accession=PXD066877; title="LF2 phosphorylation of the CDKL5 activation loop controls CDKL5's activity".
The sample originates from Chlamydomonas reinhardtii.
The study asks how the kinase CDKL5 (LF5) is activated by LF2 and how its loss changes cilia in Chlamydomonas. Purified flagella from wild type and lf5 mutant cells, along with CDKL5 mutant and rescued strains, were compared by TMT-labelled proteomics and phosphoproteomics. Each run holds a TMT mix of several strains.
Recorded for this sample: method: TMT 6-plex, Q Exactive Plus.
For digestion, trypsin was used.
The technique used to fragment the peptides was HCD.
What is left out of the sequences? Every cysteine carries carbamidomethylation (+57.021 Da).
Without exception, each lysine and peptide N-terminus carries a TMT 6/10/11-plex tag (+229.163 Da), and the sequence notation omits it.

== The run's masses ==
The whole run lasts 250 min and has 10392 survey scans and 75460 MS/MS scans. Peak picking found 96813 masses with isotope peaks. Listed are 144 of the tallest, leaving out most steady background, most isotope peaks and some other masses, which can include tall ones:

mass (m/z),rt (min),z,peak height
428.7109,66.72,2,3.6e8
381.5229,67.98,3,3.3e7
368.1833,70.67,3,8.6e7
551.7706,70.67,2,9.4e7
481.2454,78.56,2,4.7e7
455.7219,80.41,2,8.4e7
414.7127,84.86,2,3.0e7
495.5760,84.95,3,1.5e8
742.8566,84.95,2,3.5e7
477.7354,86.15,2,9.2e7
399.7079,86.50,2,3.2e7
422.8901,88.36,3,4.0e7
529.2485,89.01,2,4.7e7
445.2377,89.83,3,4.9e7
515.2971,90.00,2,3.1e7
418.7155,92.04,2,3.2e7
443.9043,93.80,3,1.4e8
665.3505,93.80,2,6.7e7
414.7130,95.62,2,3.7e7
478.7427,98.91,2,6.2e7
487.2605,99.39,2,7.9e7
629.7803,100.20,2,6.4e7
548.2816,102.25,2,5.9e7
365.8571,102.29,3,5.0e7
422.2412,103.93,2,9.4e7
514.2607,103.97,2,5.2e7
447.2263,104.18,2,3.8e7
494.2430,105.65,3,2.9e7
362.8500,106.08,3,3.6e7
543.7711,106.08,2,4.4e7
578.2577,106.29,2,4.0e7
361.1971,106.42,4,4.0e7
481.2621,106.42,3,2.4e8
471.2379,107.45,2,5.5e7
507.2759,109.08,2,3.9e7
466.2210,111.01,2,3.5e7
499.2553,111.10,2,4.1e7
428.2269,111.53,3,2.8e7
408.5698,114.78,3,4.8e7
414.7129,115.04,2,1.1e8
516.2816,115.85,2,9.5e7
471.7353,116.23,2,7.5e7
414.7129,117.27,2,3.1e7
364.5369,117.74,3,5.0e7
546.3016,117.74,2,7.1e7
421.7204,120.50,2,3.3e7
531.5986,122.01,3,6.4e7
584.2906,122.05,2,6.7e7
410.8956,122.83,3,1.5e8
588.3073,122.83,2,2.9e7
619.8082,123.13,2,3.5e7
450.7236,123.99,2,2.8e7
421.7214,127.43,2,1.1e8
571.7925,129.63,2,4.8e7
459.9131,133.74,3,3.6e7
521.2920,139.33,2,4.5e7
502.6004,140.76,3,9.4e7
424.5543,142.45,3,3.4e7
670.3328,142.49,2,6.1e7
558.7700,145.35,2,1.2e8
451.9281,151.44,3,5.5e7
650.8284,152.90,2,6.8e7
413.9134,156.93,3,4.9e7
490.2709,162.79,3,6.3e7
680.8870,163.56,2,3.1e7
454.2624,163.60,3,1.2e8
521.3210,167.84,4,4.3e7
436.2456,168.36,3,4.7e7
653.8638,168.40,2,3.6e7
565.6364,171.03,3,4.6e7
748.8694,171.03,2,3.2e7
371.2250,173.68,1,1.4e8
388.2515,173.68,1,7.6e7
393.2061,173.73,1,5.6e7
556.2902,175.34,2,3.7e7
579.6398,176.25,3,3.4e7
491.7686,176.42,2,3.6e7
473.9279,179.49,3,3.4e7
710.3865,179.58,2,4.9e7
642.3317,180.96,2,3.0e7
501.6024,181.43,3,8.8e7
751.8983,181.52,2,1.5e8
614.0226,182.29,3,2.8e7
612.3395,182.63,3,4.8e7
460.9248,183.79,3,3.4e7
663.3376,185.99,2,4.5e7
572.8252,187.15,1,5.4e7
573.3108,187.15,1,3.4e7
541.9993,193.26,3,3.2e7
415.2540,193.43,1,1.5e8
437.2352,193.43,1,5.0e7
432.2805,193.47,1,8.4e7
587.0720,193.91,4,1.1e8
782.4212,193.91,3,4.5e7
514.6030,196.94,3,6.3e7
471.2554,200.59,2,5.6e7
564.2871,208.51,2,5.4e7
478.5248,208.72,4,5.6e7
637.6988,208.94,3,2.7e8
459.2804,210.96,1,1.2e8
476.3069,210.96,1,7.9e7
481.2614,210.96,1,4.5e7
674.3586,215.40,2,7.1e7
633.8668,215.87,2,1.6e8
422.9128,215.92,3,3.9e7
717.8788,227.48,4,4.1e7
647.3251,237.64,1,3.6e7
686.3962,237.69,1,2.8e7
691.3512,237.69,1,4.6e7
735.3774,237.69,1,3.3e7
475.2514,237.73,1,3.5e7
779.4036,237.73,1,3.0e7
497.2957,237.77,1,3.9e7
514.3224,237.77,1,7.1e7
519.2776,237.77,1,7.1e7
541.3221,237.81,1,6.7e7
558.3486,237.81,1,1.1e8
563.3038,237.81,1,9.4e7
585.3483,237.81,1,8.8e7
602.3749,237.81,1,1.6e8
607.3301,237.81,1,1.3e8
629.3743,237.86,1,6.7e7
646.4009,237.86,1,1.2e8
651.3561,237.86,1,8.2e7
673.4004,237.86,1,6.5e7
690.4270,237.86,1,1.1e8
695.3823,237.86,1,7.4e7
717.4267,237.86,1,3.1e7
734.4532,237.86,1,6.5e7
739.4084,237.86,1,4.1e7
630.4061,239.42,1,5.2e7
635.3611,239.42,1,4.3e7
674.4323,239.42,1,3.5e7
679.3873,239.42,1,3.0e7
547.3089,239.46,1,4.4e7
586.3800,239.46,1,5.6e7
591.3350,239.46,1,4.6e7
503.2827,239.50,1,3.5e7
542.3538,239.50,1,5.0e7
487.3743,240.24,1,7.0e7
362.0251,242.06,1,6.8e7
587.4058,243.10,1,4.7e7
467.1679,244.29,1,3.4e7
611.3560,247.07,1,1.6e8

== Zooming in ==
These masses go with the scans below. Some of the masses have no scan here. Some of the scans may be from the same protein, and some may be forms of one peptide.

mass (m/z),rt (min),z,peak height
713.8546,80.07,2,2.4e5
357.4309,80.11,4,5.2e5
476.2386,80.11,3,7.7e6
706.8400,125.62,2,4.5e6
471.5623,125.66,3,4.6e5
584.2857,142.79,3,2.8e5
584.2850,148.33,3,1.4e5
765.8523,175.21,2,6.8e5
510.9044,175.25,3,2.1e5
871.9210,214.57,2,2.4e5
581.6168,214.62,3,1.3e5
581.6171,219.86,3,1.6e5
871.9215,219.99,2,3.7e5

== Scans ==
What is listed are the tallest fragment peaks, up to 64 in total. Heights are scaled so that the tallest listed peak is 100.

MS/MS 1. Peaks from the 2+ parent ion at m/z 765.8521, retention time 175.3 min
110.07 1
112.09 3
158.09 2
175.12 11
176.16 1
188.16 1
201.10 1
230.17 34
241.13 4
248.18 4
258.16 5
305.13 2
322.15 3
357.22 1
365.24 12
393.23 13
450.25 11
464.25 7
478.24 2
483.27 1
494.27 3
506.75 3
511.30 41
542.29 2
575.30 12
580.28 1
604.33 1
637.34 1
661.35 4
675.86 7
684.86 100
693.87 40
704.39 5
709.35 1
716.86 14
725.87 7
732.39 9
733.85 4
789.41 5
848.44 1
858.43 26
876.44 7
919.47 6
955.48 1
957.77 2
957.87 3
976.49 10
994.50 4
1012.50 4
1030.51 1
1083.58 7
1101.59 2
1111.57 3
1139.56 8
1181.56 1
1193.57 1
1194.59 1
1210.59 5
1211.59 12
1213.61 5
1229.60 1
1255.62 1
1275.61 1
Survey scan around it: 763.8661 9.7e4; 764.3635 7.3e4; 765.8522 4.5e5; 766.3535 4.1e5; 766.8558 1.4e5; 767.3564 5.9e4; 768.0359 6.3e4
Plausible peptides:
1) YGPGGAGS(+79.97)PGVM(+15.99)R (prob. 0.99)
From: Flagellar associated protein (CHLRE_12g536600v5, A0A2K3D574)
Assigned peaks:
112.09 immonium R-NH3
158.09 y1-NH3
175.12 y1
230.17 cleaved tag
258.16 y2-CH4SO
305.13 y2-NH3
322.15 y2
357.22 y3-CH4SO
365.24 a1
393.23 b1
450.25 b2
478.24 y4
511.30 y5-CH4SO
575.30 y5
604.33 b4
661.35 b5
704.39 a6
716.86 prec-H3PO4^2+
732.39 b6
733.85 prec-CH4SO^2+
789.41 b7
858.43 b8-H3PO4
955.48 b9-H3PO4
1012.50 b10-H3PO4
1111.57 b11-H3PO4

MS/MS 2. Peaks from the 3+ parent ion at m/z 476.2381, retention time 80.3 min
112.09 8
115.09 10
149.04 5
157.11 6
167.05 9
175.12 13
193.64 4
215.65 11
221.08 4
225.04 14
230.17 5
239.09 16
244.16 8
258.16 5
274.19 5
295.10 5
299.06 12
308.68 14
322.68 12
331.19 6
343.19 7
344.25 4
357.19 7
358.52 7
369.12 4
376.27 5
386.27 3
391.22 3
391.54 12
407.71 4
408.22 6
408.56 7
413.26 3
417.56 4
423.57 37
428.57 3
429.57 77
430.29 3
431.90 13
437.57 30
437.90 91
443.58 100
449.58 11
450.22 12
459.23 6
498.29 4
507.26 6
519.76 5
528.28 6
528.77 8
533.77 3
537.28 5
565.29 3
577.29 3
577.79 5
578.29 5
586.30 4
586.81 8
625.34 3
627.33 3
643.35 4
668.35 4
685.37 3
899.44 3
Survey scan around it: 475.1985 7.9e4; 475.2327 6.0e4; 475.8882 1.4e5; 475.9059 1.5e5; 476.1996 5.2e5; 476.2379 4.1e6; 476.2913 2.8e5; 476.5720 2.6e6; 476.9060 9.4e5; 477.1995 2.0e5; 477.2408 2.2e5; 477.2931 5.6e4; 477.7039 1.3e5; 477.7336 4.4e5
Plausible peptides:
1) REES(+79.97)ADRVR (prob. 0.99)
From: Flagellar associated protein (CHLRE_12g536600v5, A0A2K3D574)
Assigned peaks:
112.09 immonium R-NH3
157.11 y1-H2O
175.12 y1
193.64 b1^2+
215.65 y3^2+
230.17 cleaved tag
258.16 b2^2+
274.19 y2
322.68 b3^2+
343.19 y6-H3PO4^2+
357.19 b4-H3PO4^2+
386.27 b1
407.71 y7-H3PO4^2+
413.26 y3-NH3
430.29 y3
443.58 prec-H3PO4^3+
450.22 b6-H3PO4^2+
498.29 b2-NH3
528.28 y4-NH3
627.33 b3-NH3
685.37 y6-H3PO4
899.44 b6-H3PO4

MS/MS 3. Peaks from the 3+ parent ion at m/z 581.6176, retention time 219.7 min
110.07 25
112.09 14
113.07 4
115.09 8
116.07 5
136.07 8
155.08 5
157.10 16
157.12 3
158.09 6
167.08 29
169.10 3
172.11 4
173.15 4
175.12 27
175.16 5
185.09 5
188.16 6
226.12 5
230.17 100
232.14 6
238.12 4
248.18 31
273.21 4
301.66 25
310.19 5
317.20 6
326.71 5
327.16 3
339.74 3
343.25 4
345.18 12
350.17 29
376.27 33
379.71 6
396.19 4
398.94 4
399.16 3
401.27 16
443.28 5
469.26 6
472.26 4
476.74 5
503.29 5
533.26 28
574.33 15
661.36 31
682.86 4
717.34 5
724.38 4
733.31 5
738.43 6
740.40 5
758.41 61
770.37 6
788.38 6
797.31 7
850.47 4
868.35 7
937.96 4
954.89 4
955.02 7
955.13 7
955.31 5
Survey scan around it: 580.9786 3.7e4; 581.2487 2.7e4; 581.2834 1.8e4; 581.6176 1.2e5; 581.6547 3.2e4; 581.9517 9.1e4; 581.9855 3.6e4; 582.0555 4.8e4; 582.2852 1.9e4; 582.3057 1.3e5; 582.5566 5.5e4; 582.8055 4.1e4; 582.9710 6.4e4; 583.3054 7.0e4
Plausible peptides:
1) SM(+15.99)S(+79.97)PSAVPSAASLGR (prob. 0.98)
From: Flagellar associated protein (CHLRE_12g536600v5, A0A2K3D574)
Assigned peaks:
112.09 immonium R-NH3
158.09 y1-NH3
175.12 y1
230.17 cleaved tag
232.14 y2
317.20 b1
327.16 int. PSAA
379.71 y8^2+
503.29 y5
533.26 b3-H3PO4
574.33 y6
661.36 y7
717.34 b5-H3PO4
740.40 y8-H2O
758.41 y8
788.38 b6-H3PO4
797.31 b5-H2O
868.35 b6-H2O

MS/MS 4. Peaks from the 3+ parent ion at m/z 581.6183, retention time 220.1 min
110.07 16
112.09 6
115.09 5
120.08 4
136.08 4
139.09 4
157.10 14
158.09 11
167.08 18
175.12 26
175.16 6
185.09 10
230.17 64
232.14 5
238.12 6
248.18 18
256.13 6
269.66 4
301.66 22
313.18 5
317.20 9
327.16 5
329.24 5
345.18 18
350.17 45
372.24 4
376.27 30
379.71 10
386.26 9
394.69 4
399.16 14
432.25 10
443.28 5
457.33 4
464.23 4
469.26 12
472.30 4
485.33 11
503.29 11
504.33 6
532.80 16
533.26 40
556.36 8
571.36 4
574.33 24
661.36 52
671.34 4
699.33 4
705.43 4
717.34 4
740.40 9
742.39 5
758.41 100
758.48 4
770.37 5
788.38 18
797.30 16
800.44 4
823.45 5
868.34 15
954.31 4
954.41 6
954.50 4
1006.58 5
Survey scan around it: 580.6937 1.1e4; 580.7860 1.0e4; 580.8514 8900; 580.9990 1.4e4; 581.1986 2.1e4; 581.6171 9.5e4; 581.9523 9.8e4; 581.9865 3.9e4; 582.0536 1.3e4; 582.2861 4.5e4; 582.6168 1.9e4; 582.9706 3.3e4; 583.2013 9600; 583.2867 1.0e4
The same precursor as scan 3 and at about the same time. Shared peaks include that scan's b1, y1, y2, y5, y6, y7, y8 and y8^2+.
Plausible peptides:
1) SM(+15.99)S(+79.97)PSAVPSAASLGR (prob. 0.99)
From: Flagellar associated protein (CHLRE_12g536600v5, A0A2K3D574)
Assigned peaks:
112.09 immonium R-NH3
157.10 int. PS-CO
158.09 y1-NH3
167.08 int. PS-H2O
175.12 y1
185.09 int. PS
230.17 cleaved tag
232.14 y2
238.12 int. PSA-H2O
256.13 int. PSA
317.20 b1
327.16 int. PSAA
379.71 y8^2+
432.25 y4
464.23 b2
503.29 y5
533.26 b3-H3PO4
574.33 y6
661.36 y7
717.34 b5-H3PO4
740.40 y8-H2O
758.41 y8
788.38 b6-H3PO4
797.30 b5-H2O
868.34 b6-H2O

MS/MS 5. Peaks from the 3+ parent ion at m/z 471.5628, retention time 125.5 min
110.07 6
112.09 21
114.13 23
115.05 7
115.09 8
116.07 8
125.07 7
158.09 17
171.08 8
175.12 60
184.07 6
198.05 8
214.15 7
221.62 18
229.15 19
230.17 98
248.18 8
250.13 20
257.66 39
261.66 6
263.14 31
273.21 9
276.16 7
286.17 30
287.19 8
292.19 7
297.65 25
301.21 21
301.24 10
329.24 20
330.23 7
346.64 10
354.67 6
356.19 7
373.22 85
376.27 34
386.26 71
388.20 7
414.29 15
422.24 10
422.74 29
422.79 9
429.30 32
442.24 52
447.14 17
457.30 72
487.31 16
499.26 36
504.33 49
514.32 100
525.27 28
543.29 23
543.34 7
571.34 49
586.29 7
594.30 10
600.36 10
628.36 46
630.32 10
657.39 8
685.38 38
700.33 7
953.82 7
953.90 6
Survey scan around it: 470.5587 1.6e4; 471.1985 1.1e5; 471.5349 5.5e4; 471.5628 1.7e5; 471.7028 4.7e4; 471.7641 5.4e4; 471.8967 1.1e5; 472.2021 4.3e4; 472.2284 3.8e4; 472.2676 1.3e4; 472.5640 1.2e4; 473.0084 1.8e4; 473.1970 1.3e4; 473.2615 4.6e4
Plausible peptides:
1) VGAGGGGSTS(+79.97)PTR (prob. 0.98)
From: Flagellar associated protein (CHLRE_12g536600v5, A0A2K3D574)
Assigned peaks:
112.09 immonium R-NH3
115.05 int. GG
158.09 y1-NH3
175.12 y1
221.62 y4-H3PO4^2+
230.17 cleaved tag
276.16 y2
301.24 a1
329.24 b1
356.19 y3-NH3
373.22 y3
386.26 b2
429.30 a3
442.24 y4-H3PO4
457.30 b3
514.32 b4
543.29 y5-H3PO4
543.34 a5
571.34 b5
600.36 a6
628.36 b6
630.32 y6-H3PO4
657.39 a7
685.38 b7

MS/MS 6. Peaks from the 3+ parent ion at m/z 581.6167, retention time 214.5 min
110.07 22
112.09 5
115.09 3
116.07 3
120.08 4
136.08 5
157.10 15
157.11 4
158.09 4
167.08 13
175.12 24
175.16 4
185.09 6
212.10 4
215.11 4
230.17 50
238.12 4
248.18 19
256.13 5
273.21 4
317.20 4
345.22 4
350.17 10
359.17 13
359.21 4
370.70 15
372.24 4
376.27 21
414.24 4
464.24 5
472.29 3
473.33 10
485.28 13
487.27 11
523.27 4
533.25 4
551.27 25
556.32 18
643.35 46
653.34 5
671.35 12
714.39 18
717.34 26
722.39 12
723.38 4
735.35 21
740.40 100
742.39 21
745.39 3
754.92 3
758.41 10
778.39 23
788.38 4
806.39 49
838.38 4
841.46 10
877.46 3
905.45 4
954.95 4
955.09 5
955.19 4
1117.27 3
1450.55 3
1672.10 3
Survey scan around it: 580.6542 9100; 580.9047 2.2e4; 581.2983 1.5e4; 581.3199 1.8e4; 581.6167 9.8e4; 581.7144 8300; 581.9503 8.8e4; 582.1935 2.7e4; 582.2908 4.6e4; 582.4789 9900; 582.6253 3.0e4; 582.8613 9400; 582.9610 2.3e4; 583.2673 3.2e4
The same precursor as scan 4, but 6 min earlier. A modification may sit on another residue here, which would move the fragments between the two sites. Shared peaks include that scan's b1, b2 and y1.
Plausible peptides:
1) SM(+15.99)SPSAVPSAAS(+79.97)LGR (prob. 0.99)
From: Flagellar associated protein (CHLRE_12g536600v5, A0A2K3D574)
Assigned peaks:
112.09 immonium R-NH3
157.10 int. SP-CO
157.11 y1-H2O
158.09 y1-NH3
167.08 int. SP-H2O
175.12 y1
185.09 int. SP
215.11 y2-NH3
230.17 cleaved tag
238.12 int. PSA-H2O
256.13 int. PSA
317.20 b1
345.22 y3
370.70 y8-H3PO4^2+
414.24 y4-H3PO4
464.24 b2
485.28 y5-H3PO4
487.27 b3-CH4SO
523.27 a3
533.25 b3-H2O
551.27 b3
556.32 y6-H3PO4
643.35 y7-H3PO4
671.35 b5-CH4SO
717.34 b5-H2O
735.35 b5
740.40 y8-H3PO4
742.39 b6-CH4SO
778.39 a6
788.38 b6-H2O
806.39 b6
838.38 y8
841.46 b7-CH4SO
877.46 a7
905.45 b7

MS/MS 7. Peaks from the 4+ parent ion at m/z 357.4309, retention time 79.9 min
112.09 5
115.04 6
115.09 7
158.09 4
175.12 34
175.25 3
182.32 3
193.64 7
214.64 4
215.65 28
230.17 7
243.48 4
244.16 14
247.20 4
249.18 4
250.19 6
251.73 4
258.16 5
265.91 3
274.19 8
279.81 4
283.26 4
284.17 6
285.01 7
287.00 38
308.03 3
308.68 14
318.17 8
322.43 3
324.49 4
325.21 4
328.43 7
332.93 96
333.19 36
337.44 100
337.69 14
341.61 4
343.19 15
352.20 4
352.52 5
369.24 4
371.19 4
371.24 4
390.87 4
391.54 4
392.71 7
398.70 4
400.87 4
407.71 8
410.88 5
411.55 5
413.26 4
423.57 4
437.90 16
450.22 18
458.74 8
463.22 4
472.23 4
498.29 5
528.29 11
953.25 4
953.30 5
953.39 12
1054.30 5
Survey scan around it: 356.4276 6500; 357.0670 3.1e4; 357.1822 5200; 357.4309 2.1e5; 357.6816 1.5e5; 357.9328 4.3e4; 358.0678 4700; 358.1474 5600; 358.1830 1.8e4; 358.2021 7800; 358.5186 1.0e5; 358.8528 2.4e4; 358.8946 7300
The same neutral mass as scan 2, at another charge and at about the same time. Recurring here: scan 2's b1^2+, b2^2+, y1, y2 and y3^2+.
Plausible peptides:
1) REES(+79.97)ADRVR (prob. 0.99)
From: Flagellar associated protein (CHLRE_12g536600v5, A0A2K3D574)
Assigned peaks:
112.09 immonium R-NH3
158.09 y1-NH3
175.12 y1
193.64 b1^2+
215.65 y3^2+
230.17 cleaved tag
258.16 b2^2+
274.19 y2
308.68 y5^2+
332.93 prec-H3PO4^4+
333.19 prec-H3PO4^4+ iso1
343.19 y6-H3PO4^2+
392.71 b5-H3PO4^2+
407.71 y7-H3PO4^2+
413.26 y3-NH3
450.22 b6-H3PO4^2+
472.23 y8-H3PO4^2+
498.29 b2-NH3
528.29 y4-NH3

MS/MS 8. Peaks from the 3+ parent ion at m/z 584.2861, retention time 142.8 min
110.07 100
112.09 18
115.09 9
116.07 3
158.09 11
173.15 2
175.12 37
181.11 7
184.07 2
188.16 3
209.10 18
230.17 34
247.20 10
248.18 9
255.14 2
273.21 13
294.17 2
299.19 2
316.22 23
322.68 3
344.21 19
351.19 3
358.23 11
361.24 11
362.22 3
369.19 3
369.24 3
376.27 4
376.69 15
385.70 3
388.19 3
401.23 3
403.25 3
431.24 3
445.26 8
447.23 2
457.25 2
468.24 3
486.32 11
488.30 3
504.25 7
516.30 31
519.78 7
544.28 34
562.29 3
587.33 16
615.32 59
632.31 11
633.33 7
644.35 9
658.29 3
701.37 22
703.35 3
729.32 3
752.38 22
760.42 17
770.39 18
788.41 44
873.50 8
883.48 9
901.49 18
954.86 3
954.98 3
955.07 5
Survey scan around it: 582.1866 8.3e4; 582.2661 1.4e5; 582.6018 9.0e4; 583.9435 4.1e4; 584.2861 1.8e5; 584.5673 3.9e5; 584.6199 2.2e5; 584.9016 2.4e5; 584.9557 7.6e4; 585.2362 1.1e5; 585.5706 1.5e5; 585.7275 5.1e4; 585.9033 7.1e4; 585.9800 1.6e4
Plausible peptides:
1) SAGAAGGSLHASAS(+79.97)AAR (prob. 0.75)
2) SAGAAGGSLHAS(+79.97)ASAAR (prob. 0.25)
The doubt is over which residue is modified.
From: Flagellar associated protein (CHLRE_12g536600v5, A0A2K3D574)
Assigned peaks (top candidate):
110.07 immonium H
112.09 immonium R-NH3
158.09 y1-NH3
175.12 y1
181.11 int. HA-CO
209.10 int. HA
230.17 cleaved tag
376.69 y8-H3PO4^2+
445.26 b3
457.25 y5-H3PO4
488.30 a4
516.30 b4
519.78 b10^2+
544.28 y6-H3PO4
587.33 b5
615.32 y7-H3PO4
644.35 b6
701.37 b7
752.38 y8-H3PO4
770.39 b8-H2O
788.41 b8
873.50 a9
883.48 b9-H2O
901.49 b9

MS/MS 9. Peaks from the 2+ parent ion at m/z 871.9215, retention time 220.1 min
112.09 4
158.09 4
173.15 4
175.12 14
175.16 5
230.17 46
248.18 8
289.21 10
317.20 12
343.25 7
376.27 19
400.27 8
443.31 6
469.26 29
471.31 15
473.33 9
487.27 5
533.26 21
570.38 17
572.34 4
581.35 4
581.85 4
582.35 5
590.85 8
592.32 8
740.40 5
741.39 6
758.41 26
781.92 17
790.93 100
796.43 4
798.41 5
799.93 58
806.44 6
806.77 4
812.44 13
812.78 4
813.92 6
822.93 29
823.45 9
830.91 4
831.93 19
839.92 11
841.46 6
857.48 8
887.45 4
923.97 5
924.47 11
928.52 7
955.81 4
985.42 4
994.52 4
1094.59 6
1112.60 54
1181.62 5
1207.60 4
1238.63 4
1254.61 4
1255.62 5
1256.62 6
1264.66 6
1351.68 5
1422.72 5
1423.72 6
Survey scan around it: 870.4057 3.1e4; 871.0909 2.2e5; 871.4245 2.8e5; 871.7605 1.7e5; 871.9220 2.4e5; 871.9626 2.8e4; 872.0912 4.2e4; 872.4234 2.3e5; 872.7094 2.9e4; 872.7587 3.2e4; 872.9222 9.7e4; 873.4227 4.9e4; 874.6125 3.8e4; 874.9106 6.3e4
Same neutral mass as scan 3, at another charge and at about the same time. The peaks in common include that scan's b1, y1 and y8.
Plausible peptides:
1) SM(+15.99)S(+79.97)PSAVPSAASLGR (prob. 0.99)
From: Flagellar associated protein (CHLRE_12g536600v5, A0A2K3D574)
Assigned peaks:
112.09 immonium R-NH3
158.09 y1-NH3
175.12 y1
230.17 cleaved tag
289.21 a1
317.20 b1
533.26 b3-H3PO4
740.40 y8-H2O
741.39 y8-NH3
758.41 y8
822.93 prec-H3PO4^2+
839.92 prec-CH4SO^2+
857.48 y9
887.45 b7-H3PO4
928.52 y10
985.42 b7
1094.59 y12-H2O
1112.60 y12
1181.62 y13-H3PO4

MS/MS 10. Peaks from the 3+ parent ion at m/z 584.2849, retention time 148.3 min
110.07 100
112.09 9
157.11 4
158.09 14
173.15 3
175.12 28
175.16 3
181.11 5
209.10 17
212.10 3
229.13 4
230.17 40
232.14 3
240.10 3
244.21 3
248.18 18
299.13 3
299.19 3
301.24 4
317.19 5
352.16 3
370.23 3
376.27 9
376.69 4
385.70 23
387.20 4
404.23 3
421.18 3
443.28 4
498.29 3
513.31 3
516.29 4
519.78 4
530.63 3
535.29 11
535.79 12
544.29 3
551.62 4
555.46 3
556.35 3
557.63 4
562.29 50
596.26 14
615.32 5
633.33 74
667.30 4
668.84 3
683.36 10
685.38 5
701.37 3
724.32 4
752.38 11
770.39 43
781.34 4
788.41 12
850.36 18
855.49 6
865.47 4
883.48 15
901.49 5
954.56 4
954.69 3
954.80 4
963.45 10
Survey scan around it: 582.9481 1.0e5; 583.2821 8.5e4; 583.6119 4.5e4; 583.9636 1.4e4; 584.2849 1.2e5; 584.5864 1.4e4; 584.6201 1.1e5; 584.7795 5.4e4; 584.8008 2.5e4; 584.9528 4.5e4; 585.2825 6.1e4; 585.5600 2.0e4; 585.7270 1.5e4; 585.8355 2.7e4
Plausible peptides:
1) S(+79.97)AGAAGGSLHASASAAR (prob. 0.99)
From: Flagellar associated protein (CHLRE_12g536600v5, A0A2K3D574)
Assigned peaks:
110.07 immonium H
112.09 immonium R-NH3
157.11 y1-H2O
158.09 y1-NH3
175.12 y1
181.11 int. HA-CO
209.10 int. HA
229.13 y2-NH3
230.17 cleaved tag
317.19 y3
370.23 b2-H3PO4
376.69 y8-H2O^2+
385.70 y8^2+
387.20 y4-NH3
404.23 y4
498.29 b4-H3PO4
544.29 y6-H2O
551.62 prec-H3PO4^3+
562.29 y6
596.26 b4
615.32 y7-H2O
633.33 y7
667.30 b5
668.84 b14-H3PO4^2+
683.36 b7-H3PO4
724.32 b6
752.38 y8-H2O
770.39 y8
781.34 b7
850.36 b8-H2O
963.45 b9-H2O

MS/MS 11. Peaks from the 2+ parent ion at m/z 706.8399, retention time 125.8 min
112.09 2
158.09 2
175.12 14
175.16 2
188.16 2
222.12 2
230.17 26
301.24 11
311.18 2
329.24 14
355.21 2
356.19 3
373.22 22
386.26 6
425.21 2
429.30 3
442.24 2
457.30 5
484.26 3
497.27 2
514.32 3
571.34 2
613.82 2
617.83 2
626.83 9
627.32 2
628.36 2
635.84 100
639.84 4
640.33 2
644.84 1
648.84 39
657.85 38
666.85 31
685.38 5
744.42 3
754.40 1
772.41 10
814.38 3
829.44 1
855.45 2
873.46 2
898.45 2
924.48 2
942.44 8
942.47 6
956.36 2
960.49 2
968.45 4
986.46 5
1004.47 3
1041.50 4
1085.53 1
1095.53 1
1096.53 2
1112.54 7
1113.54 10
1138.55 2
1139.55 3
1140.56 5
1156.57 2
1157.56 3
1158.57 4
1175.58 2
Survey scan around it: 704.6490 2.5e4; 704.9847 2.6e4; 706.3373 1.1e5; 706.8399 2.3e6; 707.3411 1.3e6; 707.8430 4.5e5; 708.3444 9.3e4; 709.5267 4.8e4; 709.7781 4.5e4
Same neutral mass as scan 5, in a different charge state and at about the same time. The peaks in common include scan 5's b2, b3, b4, b5, b6, b7, y1 and y3.
Plausible peptides:
1) VGAGGGGSTS(+79.97)PTR (prob. 0.99)
From: Flagellar associated protein (CHLRE_12g536600v5, A0A2K3D574)
Assigned peaks:
112.09 immonium R-NH3
158.09 y1-NH3
175.12 y1
230.17 cleaved tag
301.24 a1
329.24 b1
355.21 y3-H2O
356.19 y3-NH3
373.22 y3
386.26 b2
429.30 a3
442.24 y4-H3PO4
457.30 b3
514.32 b4
571.34 b5
628.36 b6
657.85 prec-H3PO4^2+
685.38 b7
744.42 a8
754.40 b8-H2O
772.41 b8
855.45 b9-H2O
873.46 b9
942.47 b10-H3PO4
986.46 y12-H3PO4

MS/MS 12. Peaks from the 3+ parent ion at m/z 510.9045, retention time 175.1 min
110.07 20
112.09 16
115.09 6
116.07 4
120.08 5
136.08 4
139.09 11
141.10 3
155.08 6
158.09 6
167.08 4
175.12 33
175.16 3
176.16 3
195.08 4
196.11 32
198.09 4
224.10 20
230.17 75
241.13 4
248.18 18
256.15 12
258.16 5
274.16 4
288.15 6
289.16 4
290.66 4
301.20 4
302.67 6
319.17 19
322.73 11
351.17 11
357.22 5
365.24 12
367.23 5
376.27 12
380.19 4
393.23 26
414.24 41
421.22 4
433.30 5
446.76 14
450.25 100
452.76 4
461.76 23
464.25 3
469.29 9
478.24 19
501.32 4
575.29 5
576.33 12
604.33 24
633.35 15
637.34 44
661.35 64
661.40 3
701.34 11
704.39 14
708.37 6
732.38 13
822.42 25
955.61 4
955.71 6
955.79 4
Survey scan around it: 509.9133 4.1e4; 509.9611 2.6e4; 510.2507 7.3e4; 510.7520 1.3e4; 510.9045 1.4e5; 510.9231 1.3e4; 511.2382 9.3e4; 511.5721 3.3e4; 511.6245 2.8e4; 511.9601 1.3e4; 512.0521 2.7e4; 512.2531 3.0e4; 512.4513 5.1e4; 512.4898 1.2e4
Same neutral mass as scan 1, in a different charge state and at about the same time. Shared peaks include that scan's b1, b2, b4, b5, b6, y1, y4 and y5.
Plausible peptides:
1) YGPGGAGS(+79.97)PGVM(+15.99)R (prob. 0.99)
From: Flagellar associated protein (CHLRE_12g536600v5, A0A2K3D574)
Assigned peaks:
112.09 immonium R-NH3
136.08 immonium Y
158.09 y1-NH3
175.12 y1
230.17 cleaved tag
256.15 y5-CH4SO^2+
258.16 y2-CH4SO
288.15 y5^2+
351.17 y7-H3PO4^2+
357.22 y3-CH4SO
365.24 a1
393.23 b1
414.24 y4-CH4SO
421.22 y3
450.25 b2
478.24 y4
575.29 y5
576.33 a4
604.33 b4
633.35 a5
661.35 b5
701.34 y7-H3PO4
704.39 a6
732.38 b6

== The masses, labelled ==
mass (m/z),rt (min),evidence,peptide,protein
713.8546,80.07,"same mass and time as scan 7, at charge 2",REES(+79.97)ADRVR,Flagellar associated protein (A0A2K3D574)
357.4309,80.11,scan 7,REES(+79.97)ADRVR,Flagellar associated protein (A0A2K3D574)
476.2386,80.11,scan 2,REES(+79.97)ADRVR,Flagellar associated protein (A0A2K3D574)
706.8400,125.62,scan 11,VGAGGGGSTS(+79.97)PTR,Flagellar associated protein (A0A2K3D574)
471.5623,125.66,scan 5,VGAGGGGSTS(+79.97)PTR,Flagellar associated protein (A0A2K3D574)
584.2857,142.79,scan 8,SAGAAGGSLHASAS(+79.97)AAR (site uncertain),Flagellar associated protein (A0A2K3D574)
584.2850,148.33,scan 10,S(+79.97)AGAAGGSLHASASAAR,Flagellar associated protein (A0A2K3D574)
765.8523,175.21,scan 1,YGPGGAGS(+79.97)PGVM(+15.99)R,Flagellar associated protein (A0A2K3D574)
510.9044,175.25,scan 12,YGPGGAGS(+79.97)PGVM(+15.99)R,Flagellar associated protein (A0A2K3D574)
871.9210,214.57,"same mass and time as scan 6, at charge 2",SM(+15.99)SPSAVPSAAS(+79.97)LGR,Flagellar associated protein (A0A2K3D574)
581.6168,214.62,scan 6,SM(+15.99)SPSAVPSAAS(+79.97)LGR,Flagellar associated protein (A0A2K3D574)
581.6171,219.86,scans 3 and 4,SM(+15.99)S(+79.97)PSAVPSAASLGR,Flagellar associated protein (A0A2K3D574)
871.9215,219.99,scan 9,SM(+15.99)S(+79.97)PSAVPSAASLGR,Flagellar associated protein (A0A2K3D574)

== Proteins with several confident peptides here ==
- Scans 1, 2, 3, 4, 5, 6, 7, 8, 9, 10, 11 and 12: 5 peptides of Flagellar associated protein (CHLRE_12g536600v5, A0A2K3D574). These scans cover residues 919-927, 1434-1448, 1452-1481 and 1537-1549 of its 2520 residues.